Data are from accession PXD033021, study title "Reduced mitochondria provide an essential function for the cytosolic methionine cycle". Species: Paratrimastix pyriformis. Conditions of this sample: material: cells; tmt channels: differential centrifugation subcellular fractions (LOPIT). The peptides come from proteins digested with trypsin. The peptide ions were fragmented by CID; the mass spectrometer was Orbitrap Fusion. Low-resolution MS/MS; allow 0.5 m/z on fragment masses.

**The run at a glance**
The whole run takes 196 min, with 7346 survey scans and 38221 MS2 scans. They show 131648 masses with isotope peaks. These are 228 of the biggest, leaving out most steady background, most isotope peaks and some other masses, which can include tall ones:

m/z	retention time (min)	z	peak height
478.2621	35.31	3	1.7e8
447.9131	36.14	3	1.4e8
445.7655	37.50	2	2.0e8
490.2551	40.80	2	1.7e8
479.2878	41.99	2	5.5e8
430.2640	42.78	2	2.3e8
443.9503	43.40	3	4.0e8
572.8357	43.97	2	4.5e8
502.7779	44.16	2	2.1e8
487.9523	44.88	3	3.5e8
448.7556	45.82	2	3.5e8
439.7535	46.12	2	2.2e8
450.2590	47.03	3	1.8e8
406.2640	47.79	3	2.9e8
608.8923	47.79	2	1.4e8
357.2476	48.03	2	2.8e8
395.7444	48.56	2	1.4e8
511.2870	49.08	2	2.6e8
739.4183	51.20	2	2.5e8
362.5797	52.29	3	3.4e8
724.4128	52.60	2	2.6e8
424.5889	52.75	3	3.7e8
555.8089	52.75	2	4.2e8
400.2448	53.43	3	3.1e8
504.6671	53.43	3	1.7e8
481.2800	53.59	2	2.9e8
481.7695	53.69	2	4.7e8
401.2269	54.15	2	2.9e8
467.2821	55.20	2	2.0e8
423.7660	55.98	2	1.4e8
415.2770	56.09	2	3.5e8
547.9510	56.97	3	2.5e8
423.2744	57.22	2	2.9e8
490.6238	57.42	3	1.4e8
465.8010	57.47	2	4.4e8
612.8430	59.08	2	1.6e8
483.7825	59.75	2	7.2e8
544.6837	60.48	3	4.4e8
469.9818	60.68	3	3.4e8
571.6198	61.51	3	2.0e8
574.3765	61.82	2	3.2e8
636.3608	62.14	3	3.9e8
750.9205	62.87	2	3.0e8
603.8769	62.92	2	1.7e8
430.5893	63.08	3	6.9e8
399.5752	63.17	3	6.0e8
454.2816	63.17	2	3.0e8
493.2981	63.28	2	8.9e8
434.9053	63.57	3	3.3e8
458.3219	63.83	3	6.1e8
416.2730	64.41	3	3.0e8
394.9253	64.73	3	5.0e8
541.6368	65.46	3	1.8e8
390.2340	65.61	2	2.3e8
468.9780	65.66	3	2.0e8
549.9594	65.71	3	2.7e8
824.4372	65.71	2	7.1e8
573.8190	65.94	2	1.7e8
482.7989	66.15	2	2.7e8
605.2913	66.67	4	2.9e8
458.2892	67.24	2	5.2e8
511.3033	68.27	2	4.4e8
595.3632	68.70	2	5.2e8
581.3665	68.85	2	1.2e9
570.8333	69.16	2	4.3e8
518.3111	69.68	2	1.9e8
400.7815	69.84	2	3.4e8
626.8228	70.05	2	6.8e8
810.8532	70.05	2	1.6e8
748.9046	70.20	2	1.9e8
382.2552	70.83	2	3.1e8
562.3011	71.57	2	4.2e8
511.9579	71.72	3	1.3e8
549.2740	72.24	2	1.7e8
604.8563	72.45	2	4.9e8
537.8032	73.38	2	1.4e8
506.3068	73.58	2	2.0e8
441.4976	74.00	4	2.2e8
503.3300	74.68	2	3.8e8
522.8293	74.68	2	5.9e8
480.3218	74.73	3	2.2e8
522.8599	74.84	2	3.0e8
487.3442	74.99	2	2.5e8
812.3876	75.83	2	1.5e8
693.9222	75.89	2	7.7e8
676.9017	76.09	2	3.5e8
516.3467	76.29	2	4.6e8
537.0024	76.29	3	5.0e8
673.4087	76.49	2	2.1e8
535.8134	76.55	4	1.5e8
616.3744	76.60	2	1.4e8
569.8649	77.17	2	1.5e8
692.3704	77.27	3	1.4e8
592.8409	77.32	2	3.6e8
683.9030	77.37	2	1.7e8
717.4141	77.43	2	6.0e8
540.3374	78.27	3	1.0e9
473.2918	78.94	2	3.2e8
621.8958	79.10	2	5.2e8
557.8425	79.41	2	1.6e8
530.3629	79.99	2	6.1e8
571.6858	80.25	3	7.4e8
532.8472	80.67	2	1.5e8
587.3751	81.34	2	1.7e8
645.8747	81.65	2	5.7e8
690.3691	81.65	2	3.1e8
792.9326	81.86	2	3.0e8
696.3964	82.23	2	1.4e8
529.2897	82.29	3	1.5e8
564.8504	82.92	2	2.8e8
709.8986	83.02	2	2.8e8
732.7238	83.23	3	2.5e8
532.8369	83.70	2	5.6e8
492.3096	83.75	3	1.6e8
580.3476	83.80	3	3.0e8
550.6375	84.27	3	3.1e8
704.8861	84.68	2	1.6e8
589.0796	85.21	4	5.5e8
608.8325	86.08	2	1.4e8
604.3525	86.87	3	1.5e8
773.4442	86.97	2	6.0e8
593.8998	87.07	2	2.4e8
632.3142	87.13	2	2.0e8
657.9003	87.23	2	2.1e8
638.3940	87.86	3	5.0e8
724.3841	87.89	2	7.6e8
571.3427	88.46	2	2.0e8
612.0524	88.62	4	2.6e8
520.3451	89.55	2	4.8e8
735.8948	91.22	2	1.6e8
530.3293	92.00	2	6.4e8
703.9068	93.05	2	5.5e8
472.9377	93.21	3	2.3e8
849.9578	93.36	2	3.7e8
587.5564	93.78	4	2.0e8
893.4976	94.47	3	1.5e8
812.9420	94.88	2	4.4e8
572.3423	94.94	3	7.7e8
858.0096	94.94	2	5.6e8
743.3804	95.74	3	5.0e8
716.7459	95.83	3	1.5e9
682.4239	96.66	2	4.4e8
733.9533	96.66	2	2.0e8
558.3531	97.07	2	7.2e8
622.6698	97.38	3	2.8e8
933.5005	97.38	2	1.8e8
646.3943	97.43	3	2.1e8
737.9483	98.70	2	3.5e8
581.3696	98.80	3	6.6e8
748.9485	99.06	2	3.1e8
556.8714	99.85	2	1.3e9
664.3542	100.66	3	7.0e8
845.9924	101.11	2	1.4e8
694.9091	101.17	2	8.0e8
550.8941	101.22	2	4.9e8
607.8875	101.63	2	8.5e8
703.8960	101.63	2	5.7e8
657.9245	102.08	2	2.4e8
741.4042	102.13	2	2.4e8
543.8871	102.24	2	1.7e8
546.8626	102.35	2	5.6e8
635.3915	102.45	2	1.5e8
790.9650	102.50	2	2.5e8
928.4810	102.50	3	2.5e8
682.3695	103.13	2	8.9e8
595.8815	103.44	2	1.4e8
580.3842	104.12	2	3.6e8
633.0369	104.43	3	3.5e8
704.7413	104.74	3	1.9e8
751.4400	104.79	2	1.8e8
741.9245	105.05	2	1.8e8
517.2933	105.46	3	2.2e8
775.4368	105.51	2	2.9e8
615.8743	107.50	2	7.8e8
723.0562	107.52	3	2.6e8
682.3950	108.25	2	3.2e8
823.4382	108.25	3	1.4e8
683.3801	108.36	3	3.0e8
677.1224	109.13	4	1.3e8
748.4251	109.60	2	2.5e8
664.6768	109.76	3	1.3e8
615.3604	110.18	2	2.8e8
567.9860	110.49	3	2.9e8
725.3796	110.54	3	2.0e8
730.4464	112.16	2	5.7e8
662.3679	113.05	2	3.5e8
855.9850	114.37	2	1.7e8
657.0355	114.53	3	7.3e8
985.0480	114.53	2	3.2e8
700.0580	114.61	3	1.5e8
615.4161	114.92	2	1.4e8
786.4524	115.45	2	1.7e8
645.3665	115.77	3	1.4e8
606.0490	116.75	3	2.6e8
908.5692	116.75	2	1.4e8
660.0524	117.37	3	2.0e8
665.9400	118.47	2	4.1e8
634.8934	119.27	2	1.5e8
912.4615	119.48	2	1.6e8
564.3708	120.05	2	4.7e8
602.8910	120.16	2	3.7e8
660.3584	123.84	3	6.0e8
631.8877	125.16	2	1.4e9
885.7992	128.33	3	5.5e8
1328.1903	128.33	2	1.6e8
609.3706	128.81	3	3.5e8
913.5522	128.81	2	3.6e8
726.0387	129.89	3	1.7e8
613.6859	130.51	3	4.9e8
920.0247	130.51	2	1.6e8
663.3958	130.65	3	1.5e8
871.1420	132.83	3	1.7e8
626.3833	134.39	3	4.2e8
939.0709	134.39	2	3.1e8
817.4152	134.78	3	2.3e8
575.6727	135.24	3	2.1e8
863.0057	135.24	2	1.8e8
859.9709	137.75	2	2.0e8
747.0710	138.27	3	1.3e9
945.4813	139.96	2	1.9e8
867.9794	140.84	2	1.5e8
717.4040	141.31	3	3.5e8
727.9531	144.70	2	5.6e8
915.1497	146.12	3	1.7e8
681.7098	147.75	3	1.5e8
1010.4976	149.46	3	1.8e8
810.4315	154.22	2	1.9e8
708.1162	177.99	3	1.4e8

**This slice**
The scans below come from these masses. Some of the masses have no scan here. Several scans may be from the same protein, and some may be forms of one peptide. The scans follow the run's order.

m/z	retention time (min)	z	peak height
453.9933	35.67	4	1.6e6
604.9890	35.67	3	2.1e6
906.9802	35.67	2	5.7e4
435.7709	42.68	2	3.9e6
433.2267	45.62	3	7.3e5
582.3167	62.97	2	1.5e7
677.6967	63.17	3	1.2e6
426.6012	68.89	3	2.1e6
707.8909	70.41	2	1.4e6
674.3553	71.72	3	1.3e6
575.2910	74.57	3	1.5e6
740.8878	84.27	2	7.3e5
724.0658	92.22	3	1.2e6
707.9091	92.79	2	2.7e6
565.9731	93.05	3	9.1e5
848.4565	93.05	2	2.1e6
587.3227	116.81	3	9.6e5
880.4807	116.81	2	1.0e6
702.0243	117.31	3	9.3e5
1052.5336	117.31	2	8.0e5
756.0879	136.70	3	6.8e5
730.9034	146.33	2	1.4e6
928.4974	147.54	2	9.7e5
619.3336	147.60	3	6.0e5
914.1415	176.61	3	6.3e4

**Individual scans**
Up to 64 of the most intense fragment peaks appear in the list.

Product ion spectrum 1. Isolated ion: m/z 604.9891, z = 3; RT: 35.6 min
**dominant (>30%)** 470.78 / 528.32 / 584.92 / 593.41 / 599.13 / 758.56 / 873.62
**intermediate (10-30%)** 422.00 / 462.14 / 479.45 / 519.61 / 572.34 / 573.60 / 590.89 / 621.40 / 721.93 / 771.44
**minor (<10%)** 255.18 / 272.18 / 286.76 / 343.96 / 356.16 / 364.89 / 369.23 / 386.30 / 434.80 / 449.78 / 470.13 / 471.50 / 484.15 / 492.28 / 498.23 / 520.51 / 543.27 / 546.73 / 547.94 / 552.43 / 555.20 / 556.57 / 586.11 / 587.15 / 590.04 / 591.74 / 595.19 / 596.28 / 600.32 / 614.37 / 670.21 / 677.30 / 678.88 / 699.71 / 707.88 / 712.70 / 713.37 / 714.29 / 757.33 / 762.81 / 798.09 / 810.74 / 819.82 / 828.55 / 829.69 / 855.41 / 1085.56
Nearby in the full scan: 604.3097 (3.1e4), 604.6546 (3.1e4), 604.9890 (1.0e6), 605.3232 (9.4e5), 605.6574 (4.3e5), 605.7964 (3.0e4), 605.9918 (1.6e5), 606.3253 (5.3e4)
Annotation: 255.18 -> y2-NH3, 364.89 -> b4(2+), 386.30 -> b1, 470.78 -> b6(2+), 519.61 -> b7-H2O(2+), 528.32 -> b7(2+), 572.34 -> b3, 599.13 -> precursor-H2O(3+), 614.37 -> y6, 621.40 -> y12(2+), 678.88 -> y13(2+), 721.93 -> b12(2+), 758.56 -> y8, 762.81 -> b13-H2O(2+) or b13-NH3(2+), 771.44 -> b13(2+), 819.82 -> b14(2+), 873.62 -> y9, 1085.56 -> y11
Hits:
* [TMT6plex]-RADRPDDGSATAVPR | 99%
From: Pollen coat oleosin-glycine rich protein (PAPYR_2885, A0ABQ8USG3)

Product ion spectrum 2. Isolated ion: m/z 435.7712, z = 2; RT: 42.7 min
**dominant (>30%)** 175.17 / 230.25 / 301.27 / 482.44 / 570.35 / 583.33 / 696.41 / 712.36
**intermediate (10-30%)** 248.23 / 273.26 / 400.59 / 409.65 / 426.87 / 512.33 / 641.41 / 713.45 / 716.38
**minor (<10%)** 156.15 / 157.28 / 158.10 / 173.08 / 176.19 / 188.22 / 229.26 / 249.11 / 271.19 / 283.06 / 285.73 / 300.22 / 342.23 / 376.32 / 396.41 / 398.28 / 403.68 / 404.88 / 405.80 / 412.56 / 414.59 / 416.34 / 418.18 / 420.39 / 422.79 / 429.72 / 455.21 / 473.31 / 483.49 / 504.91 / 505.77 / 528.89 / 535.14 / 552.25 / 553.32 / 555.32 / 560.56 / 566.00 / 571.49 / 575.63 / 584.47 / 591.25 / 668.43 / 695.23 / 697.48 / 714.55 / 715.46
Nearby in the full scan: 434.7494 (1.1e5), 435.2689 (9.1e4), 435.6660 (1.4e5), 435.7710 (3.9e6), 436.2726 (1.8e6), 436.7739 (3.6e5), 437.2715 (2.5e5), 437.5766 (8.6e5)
Annotation: 158.10 -> y1-NH3, 175.17 -> y1, 271.19 -> y2-NH3, 273.26 -> a1, 301.27 -> b1, 426.87 -> precursor-H2O(2+), 473.31 -> y5, 512.33 -> b4, 553.32 -> y6-NH3, 555.32 -> a5, 570.35 -> y6, 571.49 -> y6 13C, 583.33 -> b5, 584.47 -> b5 13C, 668.43 -> a6, 696.41 -> b6, 697.48 -> b6 13C
Hits:
* [TMT6plex]-APGGALR | 85%
* [TMT6plex]-APGGAIR | 5%
From: Pollen coat oleosin-glycine rich protein (PAPYR_2885, A0ABQ8USG3)

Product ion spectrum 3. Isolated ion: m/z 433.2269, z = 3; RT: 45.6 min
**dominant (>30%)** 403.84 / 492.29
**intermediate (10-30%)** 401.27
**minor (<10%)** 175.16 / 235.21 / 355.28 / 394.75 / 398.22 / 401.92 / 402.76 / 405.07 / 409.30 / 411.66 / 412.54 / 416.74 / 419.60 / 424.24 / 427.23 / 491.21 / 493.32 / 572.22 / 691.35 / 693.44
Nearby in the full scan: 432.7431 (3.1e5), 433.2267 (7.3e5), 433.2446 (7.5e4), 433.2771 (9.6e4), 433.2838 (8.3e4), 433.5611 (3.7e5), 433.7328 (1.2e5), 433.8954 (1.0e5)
Annotation: 175.16 -> y1, 403.84 -> y6(2+), 409.30 -> y3, 492.29 -> b2, 493.32 -> b2 13C, 572.22 -> y4
Hits:
* [TMT6plex]-FDPHYPHR | 95%
From: Pollen coat oleosin-glycine rich protein (PAPYR_2885, A0ABQ8USG3)

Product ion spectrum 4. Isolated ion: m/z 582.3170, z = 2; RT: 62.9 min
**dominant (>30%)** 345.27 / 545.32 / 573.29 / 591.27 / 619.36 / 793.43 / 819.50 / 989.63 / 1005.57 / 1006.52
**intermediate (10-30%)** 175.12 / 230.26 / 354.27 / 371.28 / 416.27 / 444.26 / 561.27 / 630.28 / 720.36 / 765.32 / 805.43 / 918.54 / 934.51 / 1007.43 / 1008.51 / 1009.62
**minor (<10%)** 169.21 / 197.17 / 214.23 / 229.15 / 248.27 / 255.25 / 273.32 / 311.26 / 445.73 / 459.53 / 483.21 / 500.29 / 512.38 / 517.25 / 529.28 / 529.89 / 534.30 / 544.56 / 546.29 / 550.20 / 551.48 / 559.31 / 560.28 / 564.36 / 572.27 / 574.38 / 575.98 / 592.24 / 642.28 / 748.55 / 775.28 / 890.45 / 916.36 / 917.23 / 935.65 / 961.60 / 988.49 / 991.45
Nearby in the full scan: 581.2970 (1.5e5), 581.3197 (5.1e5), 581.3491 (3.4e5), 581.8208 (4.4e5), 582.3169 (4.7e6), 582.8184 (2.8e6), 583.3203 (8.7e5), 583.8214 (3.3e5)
Annotation: 175.12 -> y1, 345.27 -> b1, 354.27 -> y3-NH3, 371.28 -> y3, 416.27 -> a2, 444.26 -> b2, 517.25 -> y4-NH3, 534.30 -> y4, 545.32 -> a3, 591.27 -> y5, 592.24 -> y5 13C, 630.28 -> b4, 720.36 -> y6, 793.43 -> b5, 819.50 -> y7, 890.45 -> b6, 989.63 -> b7
Hits:
* [TMT6plex]-DVEGYPVR | 98%
From: Pollen coat oleosin-glycine rich protein (PAPYR_2885, A0ABQ8USG3)

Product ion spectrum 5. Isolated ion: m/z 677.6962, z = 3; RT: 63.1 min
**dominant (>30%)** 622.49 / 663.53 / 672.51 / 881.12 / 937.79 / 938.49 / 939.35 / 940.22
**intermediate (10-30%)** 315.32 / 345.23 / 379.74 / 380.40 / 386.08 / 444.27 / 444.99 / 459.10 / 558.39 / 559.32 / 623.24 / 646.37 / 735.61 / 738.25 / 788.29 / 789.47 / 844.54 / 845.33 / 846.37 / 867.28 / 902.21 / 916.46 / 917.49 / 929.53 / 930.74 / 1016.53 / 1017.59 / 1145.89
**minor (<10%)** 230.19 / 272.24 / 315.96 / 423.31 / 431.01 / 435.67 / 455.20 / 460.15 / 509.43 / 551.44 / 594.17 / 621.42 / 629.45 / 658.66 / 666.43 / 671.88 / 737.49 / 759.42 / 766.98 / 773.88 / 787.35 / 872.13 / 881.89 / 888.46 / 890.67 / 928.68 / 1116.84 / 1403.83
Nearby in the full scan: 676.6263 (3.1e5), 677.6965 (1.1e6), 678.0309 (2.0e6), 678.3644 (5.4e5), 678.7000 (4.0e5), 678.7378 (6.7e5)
Annotation: 230.19 -> b2(2+), 272.24 -> y2, 315.32 -> y3(2+), 345.23 -> b1, 379.74 -> y4(2+), 423.31 -> b6(2+), 444.27 -> y5(2+), 459.10 -> b2, 460.15 -> b2 13C, 558.39 -> y7(2+) or b3, 594.17 -> y8(2+), 622.49 -> y9(2+), 629.45 -> y3, 671.88 -> precursor-H2O(3+), 737.49 -> y11(2+), 787.35 -> y12(2+), 788.29 -> b5, 789.47 -> b5 13C, 916.46 -> b7, 1016.53 -> y6
Hits:
* [TMT6plex]-DNVTEGAVEEEK[TMT6plex]PR | 99%
From: BRCT domain-containing protein (PAPYR_8013, A0ABQ8UFQ9)

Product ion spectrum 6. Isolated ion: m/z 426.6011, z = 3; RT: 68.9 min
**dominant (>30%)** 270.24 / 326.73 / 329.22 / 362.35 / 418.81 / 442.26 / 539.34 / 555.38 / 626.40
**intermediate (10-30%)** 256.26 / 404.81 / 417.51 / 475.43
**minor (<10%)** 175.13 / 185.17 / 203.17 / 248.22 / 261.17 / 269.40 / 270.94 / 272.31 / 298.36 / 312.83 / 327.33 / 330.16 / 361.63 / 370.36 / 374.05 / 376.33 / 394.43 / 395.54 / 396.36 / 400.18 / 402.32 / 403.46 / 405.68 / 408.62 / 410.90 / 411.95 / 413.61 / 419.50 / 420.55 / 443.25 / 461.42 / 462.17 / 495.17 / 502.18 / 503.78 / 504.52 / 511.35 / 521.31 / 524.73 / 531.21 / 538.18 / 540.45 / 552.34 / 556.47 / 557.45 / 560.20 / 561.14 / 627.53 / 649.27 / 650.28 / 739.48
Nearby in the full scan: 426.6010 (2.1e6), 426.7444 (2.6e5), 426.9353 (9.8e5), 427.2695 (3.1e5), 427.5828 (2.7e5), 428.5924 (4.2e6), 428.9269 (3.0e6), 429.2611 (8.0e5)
Annotation: 270.24 -> y2-H2O, 326.73 -> b4(2+), 329.22 -> b1, 362.35 -> y6(2+), 418.81 -> y7(2+), 442.26 -> b2, 443.25 -> b2 13C, 475.43 -> y8(2+), 555.38 -> b3, 556.47 -> b3 13C, 626.40 -> y5, 627.53 -> y5 13C
Hits:
* [TMT6plex]-VLLPNHSLR | 75%
From: Uncharacterized protein (PAPYR_9249, A0ABQ8UAI2), if the peptide is right

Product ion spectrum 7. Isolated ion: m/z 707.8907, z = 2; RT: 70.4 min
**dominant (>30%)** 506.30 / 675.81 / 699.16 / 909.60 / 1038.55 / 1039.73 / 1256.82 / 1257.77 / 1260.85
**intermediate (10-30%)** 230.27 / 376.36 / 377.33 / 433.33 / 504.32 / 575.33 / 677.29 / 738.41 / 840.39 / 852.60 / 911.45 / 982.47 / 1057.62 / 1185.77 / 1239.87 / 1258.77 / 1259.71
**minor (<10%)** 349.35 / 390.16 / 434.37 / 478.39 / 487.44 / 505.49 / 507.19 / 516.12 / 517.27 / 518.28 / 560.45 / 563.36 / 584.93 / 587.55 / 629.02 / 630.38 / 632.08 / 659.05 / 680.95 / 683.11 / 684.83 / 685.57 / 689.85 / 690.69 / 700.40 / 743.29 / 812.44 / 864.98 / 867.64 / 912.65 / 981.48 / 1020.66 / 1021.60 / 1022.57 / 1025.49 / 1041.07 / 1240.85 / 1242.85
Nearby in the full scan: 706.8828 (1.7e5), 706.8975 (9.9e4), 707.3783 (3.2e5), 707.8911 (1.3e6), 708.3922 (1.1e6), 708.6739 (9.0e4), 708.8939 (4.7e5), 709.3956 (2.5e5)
Annotation: 349.35 -> a1, 376.36 -> y1, 478.39 -> a2, 504.32 -> y2, 505.49 -> y2 13C, 506.30 -> b2, 507.19 -> b2 13C, 563.36 -> b3, 575.33 -> y3, 677.29 -> b4, 699.16 -> precursor-H2O(2+), 738.41 -> y4, 812.44 -> a5, 840.39 -> b5, 852.60 -> y5, 909.60 -> y6, 911.45 -> b6, 1020.66 -> y7-H2O, 1022.57 -> b7-NH3, 1038.55 -> y7
Hits:
* [TMT6plex]-FEGNYAQK[TMT6plex] | 99%
From: Right handed beta helix domain-containing protein (PAPYR_3208, A0ABQ8UN16)

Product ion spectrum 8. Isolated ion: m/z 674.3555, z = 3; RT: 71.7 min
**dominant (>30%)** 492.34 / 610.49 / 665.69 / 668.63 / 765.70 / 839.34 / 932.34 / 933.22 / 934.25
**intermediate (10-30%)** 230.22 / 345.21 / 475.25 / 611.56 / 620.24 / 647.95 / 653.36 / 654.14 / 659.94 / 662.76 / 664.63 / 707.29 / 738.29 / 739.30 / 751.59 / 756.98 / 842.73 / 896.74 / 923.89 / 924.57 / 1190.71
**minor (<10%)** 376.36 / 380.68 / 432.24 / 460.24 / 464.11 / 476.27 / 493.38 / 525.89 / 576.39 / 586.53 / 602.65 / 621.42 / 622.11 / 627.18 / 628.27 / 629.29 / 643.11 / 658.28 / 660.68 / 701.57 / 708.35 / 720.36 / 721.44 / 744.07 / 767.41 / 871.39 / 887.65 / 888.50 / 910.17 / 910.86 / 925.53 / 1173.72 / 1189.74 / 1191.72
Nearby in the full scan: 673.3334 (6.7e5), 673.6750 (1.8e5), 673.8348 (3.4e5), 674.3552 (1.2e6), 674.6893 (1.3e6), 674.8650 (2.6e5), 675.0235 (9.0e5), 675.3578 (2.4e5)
Annotation: 345.21 -> b1, 475.25 -> y4-NH3 or b2-NH3, 492.34 -> y4 or b2, 525.89 -> y7(2+), 576.39 -> y8(2+), 620.24 -> b3, 658.28 -> y9(2+), 668.63 -> precursor-H2O(3+), 701.57 -> y10(2+), 707.29 -> b4, 708.35 -> b4 13C, 765.70 -> y11(2+) or b9(2+), 839.34 -> y12(2+), 842.73 -> b11(2+), 923.89 -> b12(2+)
Hits:
* [TMT6plex]-DFQSYTSNK[TMT6plex]PGYR | 99%
From: START domain-containing protein (PAPYR_4934, A0ABQ8UIT5)

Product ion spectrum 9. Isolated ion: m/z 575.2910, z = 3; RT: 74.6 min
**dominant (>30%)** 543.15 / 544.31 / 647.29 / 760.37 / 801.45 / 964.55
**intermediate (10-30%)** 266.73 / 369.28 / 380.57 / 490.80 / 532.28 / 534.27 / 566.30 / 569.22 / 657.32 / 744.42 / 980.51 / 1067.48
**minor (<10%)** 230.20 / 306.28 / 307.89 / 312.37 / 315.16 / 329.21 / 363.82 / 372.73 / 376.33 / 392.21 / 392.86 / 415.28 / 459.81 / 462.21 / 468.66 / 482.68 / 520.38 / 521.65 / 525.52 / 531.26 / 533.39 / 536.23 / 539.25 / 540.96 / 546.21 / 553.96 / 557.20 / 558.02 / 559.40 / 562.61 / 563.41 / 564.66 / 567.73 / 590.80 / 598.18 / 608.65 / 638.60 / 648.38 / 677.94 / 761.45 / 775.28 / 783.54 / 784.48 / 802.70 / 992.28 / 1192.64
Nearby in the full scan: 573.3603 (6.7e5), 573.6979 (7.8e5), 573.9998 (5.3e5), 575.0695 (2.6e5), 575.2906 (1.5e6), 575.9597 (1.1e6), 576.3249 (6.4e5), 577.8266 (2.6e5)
Annotation: 266.73 -> y4(2+), 369.28 -> y3, 380.57 -> y6(2+), 392.21 -> b6-H2O(2+), 415.28 -> b2, 462.21 -> y7(2+), 490.80 -> y8(2+), 532.28 -> y4, 533.39 -> y4 13C, 534.27 -> y9(2+), 569.22 -> precursor-H2O(3+), 590.80 -> y10(2+), 647.29 -> y5, 648.38 -> y5 13C, 657.32 -> b4, 744.42 -> b5, 760.37 -> y6, 761.45 -> y6 13C, 801.45 -> b6, 964.55 -> b7, 980.51 -> y8, 1067.48 -> y9, 1192.64 -> b9
Hits:
* [TMT6plex]-GQEISGYIDYGHR | 99%
From: Cilia- and flagella-associated protein 299 (PAPYR_331, A0ABQ8UVF4)

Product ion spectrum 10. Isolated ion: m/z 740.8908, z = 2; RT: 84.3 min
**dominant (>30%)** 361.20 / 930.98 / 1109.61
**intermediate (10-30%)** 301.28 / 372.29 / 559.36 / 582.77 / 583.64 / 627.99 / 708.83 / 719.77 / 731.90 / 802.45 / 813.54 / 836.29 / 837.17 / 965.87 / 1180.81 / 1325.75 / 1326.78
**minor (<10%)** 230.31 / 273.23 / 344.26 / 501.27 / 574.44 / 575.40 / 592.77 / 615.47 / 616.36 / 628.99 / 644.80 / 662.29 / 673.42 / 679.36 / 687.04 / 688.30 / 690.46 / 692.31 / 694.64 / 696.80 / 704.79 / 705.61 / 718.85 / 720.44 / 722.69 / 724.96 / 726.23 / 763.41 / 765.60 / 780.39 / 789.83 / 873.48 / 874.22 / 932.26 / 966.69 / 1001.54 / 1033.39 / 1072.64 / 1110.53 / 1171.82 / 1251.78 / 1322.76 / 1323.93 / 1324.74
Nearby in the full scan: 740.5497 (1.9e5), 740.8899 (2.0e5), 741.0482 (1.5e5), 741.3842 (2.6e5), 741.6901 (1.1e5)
Annotation: 273.23 -> a1, 301.28 -> b1, 344.26 -> a2, 372.29 -> b2, 616.36 -> b4, 662.29 -> y6-NH3, 673.42 -> b5, 679.36 -> y6, 731.90 -> precursor-H2O(2+), 802.45 -> b6, 1001.54 -> b8, 1072.64 -> b9, 1109.61 -> y10, 1110.53 -> y10 13C, 1180.81 -> y11
Hits:
* [TMT6plex]-AAPFGEQAAFSR | 99%
From: Transcriptional activator SPT7 (PAPYR_649, A0ABQ8UW13)

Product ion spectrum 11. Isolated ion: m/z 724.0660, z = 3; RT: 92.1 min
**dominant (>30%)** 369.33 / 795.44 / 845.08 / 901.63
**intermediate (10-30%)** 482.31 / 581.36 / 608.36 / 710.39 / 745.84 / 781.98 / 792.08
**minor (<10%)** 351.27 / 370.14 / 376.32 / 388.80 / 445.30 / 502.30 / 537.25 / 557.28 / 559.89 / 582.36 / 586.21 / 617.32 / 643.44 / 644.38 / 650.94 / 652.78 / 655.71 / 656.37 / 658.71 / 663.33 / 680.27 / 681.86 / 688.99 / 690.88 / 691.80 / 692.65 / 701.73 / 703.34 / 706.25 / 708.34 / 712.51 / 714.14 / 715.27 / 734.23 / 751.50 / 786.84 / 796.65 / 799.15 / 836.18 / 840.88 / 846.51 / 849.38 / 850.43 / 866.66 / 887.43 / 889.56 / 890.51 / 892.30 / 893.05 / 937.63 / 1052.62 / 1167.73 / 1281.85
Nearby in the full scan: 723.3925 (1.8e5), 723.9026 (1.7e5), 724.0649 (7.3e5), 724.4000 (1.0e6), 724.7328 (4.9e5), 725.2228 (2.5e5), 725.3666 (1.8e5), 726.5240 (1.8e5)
Annotation: 369.33 -> y3, 370.14 -> y3 13C, 388.80 -> b6(2+), 445.30 -> b7(2+), 482.31 -> y4, 502.30 -> b8(2+), 537.25 -> b3, 559.89 -> b9(2+), 581.36 -> y5, 582.36 -> y5 13C, 608.36 -> b4, 617.32 -> b10(2+), 652.78 -> b11(2+), 710.39 -> b12(2+), 745.84 -> b13(2+), 751.50 -> y7, 781.98 -> y15(2+), 795.44 -> b14(2+), 845.08 -> b15(2+), 866.66 -> y8, 889.56 -> b7, 901.63 -> b16(2+), 937.63 -> y9, 1052.62 -> y10
Hits:
* [TMT6plex]-AHVAPALNDDADAVVLPPR | 99%
From: Pollen coat oleosin-glycine rich protein (PAPYR_2885, A0ABQ8USG3)

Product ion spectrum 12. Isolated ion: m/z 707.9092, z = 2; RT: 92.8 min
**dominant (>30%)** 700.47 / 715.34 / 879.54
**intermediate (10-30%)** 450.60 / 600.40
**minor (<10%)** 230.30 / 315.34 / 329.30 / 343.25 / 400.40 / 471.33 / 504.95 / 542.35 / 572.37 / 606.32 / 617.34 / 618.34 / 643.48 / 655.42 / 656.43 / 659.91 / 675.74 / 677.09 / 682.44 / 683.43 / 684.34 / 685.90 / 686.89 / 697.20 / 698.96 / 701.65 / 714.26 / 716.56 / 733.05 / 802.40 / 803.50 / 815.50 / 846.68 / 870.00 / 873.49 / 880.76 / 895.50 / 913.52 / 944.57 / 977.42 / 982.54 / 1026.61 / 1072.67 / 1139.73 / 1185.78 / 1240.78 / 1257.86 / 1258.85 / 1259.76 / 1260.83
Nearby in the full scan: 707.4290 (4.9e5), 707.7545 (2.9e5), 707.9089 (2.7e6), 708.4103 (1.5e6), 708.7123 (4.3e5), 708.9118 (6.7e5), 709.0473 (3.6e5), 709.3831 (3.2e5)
Annotation: 315.34 -> a1, 343.25 -> b1, 471.33 -> b2, 572.37 -> a3, 600.40 -> b3, 682.44 -> y6-H2O, 698.96 -> precursor-H2O(2+), 700.47 -> y6, 701.65 -> y6 13C, 715.34 -> b4, 815.50 -> y7, 895.50 -> b6-H2O, 913.52 -> b6, 944.57 -> y8, 1026.61 -> b7, 1072.67 -> y9, 1139.73 -> b8, 1240.78 -> b9
Hits:
* [TMT6plex]-LQEDPTLLTR | 99%
From: Protein Abitram (PAPYR_8551, A0ABQ8UCT8)

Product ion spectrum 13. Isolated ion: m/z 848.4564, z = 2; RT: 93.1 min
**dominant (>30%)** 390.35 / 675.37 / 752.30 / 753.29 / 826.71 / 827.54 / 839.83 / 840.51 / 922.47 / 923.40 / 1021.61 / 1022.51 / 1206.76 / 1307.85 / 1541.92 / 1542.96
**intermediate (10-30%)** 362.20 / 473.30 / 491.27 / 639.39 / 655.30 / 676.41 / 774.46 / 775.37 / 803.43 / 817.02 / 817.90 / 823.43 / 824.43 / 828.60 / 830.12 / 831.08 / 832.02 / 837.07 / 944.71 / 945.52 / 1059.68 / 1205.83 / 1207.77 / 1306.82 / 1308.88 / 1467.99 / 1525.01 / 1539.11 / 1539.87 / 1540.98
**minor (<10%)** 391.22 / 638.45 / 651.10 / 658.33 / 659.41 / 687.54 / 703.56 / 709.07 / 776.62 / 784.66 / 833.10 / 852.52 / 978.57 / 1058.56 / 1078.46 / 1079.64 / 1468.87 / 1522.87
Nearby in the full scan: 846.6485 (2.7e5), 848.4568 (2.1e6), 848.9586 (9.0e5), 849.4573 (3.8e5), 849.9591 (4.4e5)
Annotation: 362.20 -> a1, 390.35 -> b1, 391.22 -> b1 13C, 473.30 -> b2-H2O or y4-NH3, 491.27 -> b2, 638.45 -> b3, 675.37 -> y6, 676.41 -> y6 13C, 752.30 -> b4, 774.46 -> y7, 823.43 -> a5, 839.83 -> precursor-H2O(2+), 922.47 -> b6, 944.71 -> y9, 1021.61 -> b7, 1058.56 -> y10, 1078.46 -> b8, 1205.83 -> y11, 1206.76 -> b9, 1207.77 -> b9 13C, 1306.82 -> y12, 1307.85 -> b10, 1308.88 -> b10 13C
Hits:
* [TMT6plex]-C[Carbamidomethyl]TFNVAVGQTTLR | 99%
From: Uncharacterized protein (PAPYR_7904, A0ABQ8UBX3)

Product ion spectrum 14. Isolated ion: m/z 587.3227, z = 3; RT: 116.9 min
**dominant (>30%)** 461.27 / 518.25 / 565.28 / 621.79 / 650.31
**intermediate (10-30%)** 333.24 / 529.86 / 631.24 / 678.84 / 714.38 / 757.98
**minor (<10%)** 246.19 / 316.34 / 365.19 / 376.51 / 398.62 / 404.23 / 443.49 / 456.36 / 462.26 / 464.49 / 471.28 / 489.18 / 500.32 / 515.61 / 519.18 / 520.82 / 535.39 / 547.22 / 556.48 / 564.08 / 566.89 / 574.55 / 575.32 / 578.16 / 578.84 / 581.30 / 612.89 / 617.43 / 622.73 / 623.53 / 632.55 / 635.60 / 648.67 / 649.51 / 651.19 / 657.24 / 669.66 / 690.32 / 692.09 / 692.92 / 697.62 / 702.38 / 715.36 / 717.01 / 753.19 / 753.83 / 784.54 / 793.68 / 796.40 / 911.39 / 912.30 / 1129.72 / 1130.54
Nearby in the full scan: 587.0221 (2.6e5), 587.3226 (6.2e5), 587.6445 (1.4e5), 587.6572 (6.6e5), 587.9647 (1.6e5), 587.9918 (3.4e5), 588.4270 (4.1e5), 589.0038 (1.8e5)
Annotation: 246.19 -> y2, 333.24 -> y3, 404.23 -> y4, 461.27 -> y5, 462.26 -> y5 13C, 471.28 -> b2, 500.32 -> y6-H2O, 518.25 -> y6, 519.18 -> y6 13C, 520.82 -> b7-H2O(2+), 529.86 -> b7(2+), 565.28 -> b8(2+), 612.89 -> b9-H2O(2+), 621.79 -> b9(2+), 631.24 -> y7, 650.31 -> b10(2+), 678.84 -> b11(2+), 702.38 -> y8, 714.38 -> b12(2+), 757.98 -> b13(2+), 796.40 -> b5, 1129.72 -> b8, 1130.54 -> b8 13C
Hits:
* [TMT6plex]-QLPEVDFAIGGASAR | 99%
From: BRCT domain-containing protein (PAPYR_8013, A0ABQ8UFQ9)

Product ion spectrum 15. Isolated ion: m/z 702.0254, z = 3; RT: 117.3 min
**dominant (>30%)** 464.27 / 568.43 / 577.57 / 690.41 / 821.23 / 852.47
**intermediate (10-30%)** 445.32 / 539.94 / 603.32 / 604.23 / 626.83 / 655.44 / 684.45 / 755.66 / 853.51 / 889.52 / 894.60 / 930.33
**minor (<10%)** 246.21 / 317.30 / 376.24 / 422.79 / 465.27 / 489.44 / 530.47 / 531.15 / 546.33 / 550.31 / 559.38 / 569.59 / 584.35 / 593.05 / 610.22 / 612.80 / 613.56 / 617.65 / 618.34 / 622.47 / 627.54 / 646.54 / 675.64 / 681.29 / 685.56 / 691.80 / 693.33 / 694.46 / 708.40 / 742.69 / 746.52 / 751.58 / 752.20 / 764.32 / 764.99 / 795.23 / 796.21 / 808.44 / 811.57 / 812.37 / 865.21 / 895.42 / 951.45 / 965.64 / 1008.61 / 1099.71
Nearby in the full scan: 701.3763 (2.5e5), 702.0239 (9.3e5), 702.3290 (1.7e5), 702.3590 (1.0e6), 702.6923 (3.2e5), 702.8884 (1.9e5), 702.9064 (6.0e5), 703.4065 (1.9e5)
Annotation: 246.21 -> y2, 317.30 -> y3, 464.27 -> y4, 465.27 -> y4 13C, 559.38 -> y5-H2O, 568.43 -> b9-H2O(2+), 577.57 -> b9(2+) or y5, 603.32 -> b3, 604.23 -> b3 13C, 626.83 -> b10(2+), 655.44 -> b11(2+), 690.41 -> y6-H2O, 708.40 -> y6, 751.58 -> y15(2+), 755.66 -> b13-H2O(2+), 795.23 -> y7, 796.21 -> y7 13C, 821.23 -> b14(2+), 852.47 -> y8, 853.51 -> y8 13C, 894.60 -> b15(2+) or b6, 930.33 -> b16(2+), 951.45 -> y9, 965.64 -> b17(2+), 1008.61 -> y10
Hits:
* [TMT6plex]-DEEPPPTTGVGSMLFAAR | 99%
From: Pollen coat oleosin-glycine rich protein (PAPYR_2885, A0ABQ8USG3)

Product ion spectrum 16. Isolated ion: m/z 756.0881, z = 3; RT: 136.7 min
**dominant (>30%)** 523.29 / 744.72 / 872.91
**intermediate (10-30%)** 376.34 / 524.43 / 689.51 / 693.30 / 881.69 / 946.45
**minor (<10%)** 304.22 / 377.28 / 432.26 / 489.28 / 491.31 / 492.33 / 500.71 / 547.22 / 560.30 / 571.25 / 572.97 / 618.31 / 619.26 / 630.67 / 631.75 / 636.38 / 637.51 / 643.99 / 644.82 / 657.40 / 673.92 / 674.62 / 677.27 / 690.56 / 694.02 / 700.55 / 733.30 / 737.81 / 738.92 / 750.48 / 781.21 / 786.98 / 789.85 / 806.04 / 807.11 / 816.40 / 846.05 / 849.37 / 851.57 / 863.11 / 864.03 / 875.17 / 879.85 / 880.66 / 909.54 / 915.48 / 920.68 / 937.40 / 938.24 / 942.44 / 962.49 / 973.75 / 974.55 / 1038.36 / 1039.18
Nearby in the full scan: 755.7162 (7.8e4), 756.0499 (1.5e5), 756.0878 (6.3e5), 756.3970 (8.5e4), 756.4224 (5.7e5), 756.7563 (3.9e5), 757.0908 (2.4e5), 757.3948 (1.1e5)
Annotation: 376.34 -> y1, 377.28 -> y1 13C, 523.29 -> y2, 524.43 -> y2 13C, 547.22 -> b3, 636.38 -> y3, 637.51 -> y3 13C, 689.51 -> b5, 690.56 -> b5 13C, 693.30 -> b12-H2O(2+), 872.91 -> b15(2+), 915.48 -> b7, 920.68 -> y6, 946.45 -> b16(2+)
Hits:
* [TMT6plex]-GFIAAPEQTDSGLNLFK[TMT6plex] | 99%
From: SUMO-conjugating enzyme UBC9-B (PAPYR_1927, A0ABQ8USH7)

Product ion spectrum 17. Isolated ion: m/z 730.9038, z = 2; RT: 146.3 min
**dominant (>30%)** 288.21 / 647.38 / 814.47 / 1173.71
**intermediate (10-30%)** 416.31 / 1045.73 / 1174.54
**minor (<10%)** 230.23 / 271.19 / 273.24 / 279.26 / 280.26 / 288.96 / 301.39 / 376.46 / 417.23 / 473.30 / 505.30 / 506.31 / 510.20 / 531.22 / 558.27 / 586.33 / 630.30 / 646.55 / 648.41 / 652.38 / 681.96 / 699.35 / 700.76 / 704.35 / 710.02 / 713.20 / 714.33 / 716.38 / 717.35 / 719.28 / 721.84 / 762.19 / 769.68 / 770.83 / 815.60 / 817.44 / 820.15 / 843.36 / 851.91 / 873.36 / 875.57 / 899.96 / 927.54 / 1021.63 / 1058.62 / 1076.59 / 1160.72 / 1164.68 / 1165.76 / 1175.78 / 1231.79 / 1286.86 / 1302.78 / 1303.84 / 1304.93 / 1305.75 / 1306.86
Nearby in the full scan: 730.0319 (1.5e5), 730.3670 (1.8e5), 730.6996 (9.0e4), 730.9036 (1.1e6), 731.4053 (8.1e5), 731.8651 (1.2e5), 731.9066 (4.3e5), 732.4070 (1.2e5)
Annotation: 271.19 -> y2-NH3, 288.21 -> y2, 301.39 -> b1, 416.31 -> b2, 417.23 -> b2 13C, 473.30 -> b3, 558.27 -> a4, 586.33 -> b4, 647.38 -> y5, 648.41 -> y5 13C, 699.35 -> b5, 814.47 -> b6, 815.60 -> b6 13C, 875.57 -> y7, 927.54 -> b7, 1045.73 -> y9, 1058.62 -> b8, 1160.72 -> y10, 1173.71 -> b9, 1174.54 -> b9 13C, 1286.86 -> b10
Hits:
* [TMT6plex]-ADGLLDIMDLR | 99%
From: Gamma-interferon-inducible lysosomal thiol reductase (PAPYR_4339, A0ABQ8ULA7)

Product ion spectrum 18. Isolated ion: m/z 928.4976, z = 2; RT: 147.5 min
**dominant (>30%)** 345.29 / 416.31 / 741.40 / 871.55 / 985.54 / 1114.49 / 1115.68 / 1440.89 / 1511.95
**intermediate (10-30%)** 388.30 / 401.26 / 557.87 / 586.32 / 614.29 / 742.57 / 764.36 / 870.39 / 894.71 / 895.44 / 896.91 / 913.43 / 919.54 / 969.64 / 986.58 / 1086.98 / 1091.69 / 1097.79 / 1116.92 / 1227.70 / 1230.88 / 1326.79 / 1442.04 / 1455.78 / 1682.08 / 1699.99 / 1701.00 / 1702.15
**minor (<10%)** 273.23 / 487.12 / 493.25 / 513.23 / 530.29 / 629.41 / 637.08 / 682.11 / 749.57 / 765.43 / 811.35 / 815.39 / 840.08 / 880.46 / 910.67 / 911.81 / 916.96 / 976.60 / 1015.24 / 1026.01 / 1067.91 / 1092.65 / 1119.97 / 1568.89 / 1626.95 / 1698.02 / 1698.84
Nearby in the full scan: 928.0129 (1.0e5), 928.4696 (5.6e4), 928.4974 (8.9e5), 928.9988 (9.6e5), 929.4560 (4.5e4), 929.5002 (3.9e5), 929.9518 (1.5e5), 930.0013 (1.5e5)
Annotation: 345.29 -> b1, 388.30 -> a2, 401.26 -> y3, 416.31 -> b2, 530.29 -> y4, 629.41 -> y5, 741.40 -> b5, 742.57 -> y6, 870.39 -> b6, 871.55 -> y7, 919.54 -> precursor-H2O(2+), 969.64 -> y8-NH3, 985.54 -> b7, 986.58 -> y8, 1114.49 -> b8, 1115.68 -> y9, 1227.70 -> b9, 1326.79 -> b10 or y11-NH3, 1440.89 -> y12, 1442.04 -> y12 13C, 1455.78 -> b11, 1511.95 -> y13, 1568.89 -> b12, 1682.08 -> b13
Hits:
* [TMT6plex]-DAPLDEDELVELLR | 99%
From: carnosine N-methyltransferase (PAPYR_9280, A0ABQ8UEG2)

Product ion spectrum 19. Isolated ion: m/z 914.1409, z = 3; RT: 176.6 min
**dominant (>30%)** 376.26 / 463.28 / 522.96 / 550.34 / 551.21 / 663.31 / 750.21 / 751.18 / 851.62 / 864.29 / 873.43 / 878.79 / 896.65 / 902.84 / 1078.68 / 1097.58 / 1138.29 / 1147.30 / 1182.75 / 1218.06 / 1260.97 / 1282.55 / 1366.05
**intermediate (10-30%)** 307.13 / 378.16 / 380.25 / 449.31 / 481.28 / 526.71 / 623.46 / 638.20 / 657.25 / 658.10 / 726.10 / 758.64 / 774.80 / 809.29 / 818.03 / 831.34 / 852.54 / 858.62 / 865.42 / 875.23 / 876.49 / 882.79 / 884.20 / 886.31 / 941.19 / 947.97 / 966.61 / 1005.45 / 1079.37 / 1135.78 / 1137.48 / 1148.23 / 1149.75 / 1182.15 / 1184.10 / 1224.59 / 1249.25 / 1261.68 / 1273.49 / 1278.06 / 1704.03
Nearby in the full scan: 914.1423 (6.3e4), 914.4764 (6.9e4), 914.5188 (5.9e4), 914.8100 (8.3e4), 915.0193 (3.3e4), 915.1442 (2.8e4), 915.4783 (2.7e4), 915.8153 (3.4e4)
Annotation: none made
Hits: no peptide assigned

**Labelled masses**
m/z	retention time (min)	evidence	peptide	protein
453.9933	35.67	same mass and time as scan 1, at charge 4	[TMT6plex]-RADRPDDGSATAVPR	Pollen coat oleosin-glycine rich protein (A0ABQ8USG3)
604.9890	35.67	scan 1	[TMT6plex]-RADRPDDGSATAVPR	Pollen coat oleosin-glycine rich protein (A0ABQ8USG3)
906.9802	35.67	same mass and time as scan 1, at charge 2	[TMT6plex]-RADRPDDGSATAVPR	Pollen coat oleosin-glycine rich protein (A0ABQ8USG3)
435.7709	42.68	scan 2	[TMT6plex]-APGGALR	Pollen coat oleosin-glycine rich protein (A0ABQ8USG3)
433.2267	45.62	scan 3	[TMT6plex]-FDPHYPHR	Pollen coat oleosin-glycine rich protein (A0ABQ8USG3)
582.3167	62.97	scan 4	[TMT6plex]-DVEGYPVR	Pollen coat oleosin-glycine rich protein (A0ABQ8USG3)
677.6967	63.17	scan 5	[TMT6plex]-DNVTEGAVEEEK[TMT6plex]PR	BRCT domain-containing protein (A0ABQ8UFQ9)
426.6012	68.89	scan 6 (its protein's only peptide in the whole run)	[TMT6plex]-VLLPNHSLR (uncertain)	Uncharacterized protein (A0ABQ8UAI2), if the peptide is right (rests on one peptide)
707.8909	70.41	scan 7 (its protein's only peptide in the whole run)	[TMT6plex]-FEGNYAQK[TMT6plex]	Right handed beta helix domain-containing protein (A0ABQ8UN16) (rests on one peptide)
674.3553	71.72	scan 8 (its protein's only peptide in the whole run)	[TMT6plex]-DFQSYTSNK[TMT6plex]PGYR	START domain-containing protein (A0ABQ8UIT5) (rests on one peptide)
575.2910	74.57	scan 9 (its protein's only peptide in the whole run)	[TMT6plex]-GQEISGYIDYGHR	Cilia- and flagella-associated protein 299 (A0ABQ8UVF4) (rests on one peptide)
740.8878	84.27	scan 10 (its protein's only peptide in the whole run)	[TMT6plex]-AAPFGEQAAFSR	Transcriptional activator SPT7 (A0ABQ8UW13) (rests on one peptide)
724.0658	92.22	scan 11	[TMT6plex]-AHVAPALNDDADAVVLPPR	Pollen coat oleosin-glycine rich protein (A0ABQ8USG3)
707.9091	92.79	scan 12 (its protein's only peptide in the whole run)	[TMT6plex]-LQEDPTLLTR	Protein Abitram (A0ABQ8UCT8) (rests on one peptide)
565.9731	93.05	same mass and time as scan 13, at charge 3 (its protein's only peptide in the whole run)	[TMT6plex]-C[Carbamidomethyl]TFNVAVGQTTLR	Uncharacterized protein (A0ABQ8UBX3) (rests on one peptide)
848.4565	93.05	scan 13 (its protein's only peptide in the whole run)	[TMT6plex]-C[Carbamidomethyl]TFNVAVGQTTLR	Uncharacterized protein (A0ABQ8UBX3) (rests on one peptide)
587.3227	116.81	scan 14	[TMT6plex]-QLPEVDFAIGGASAR	BRCT domain-containing protein (A0ABQ8UFQ9)
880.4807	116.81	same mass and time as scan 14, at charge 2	[TMT6plex]-QLPEVDFAIGGASAR	BRCT domain-containing protein (A0ABQ8UFQ9)
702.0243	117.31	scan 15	[TMT6plex]-DEEPPPTTGVGSMLFAAR	Pollen coat oleosin-glycine rich protein (A0ABQ8USG3)
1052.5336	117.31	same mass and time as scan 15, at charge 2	[TMT6plex]-DEEPPPTTGVGSMLFAAR	Pollen coat oleosin-glycine rich protein (A0ABQ8USG3)
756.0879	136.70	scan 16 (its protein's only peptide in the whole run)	[TMT6plex]-GFIAAPEQTDSGLNLFK[TMT6plex]	SUMO-conjugating enzyme UBC9-B (A0ABQ8USH7) (rests on one peptide)
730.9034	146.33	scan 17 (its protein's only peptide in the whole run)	[TMT6plex]-ADGLLDIMDLR	Gamma-interferon-inducible lysosomal thiol reductase (A0ABQ8ULA7) (rests on one peptide)
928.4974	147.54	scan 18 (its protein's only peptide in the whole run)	[TMT6plex]-DAPLDEDELVELLR	carnosine N-methyltransferase (A0ABQ8UEG2) (rests on one peptide)
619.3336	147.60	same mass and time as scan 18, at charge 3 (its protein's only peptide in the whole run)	[TMT6plex]-DAPLDEDELVELLR	carnosine N-methyltransferase (A0ABQ8UEG2) (rests on one peptide)
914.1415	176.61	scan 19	not assigned	-

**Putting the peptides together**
- Scans 1, 2, 3, 4, 11 and 15: 6 peptides of Pollen coat oleosin-glycine rich protein (PAPYR_2885, A0ABQ8USG3). These scans cover residues 243-267, 315-322, 386-393, 444-458 and 606-624 of its 2351 residues.
- Scans 5 and 14: 2 peptides of BRCT domain-containing protein (PAPYR_8013, A0ABQ8UFQ9). These scans cover residues 77-91 and 158-171 of its 731 residues.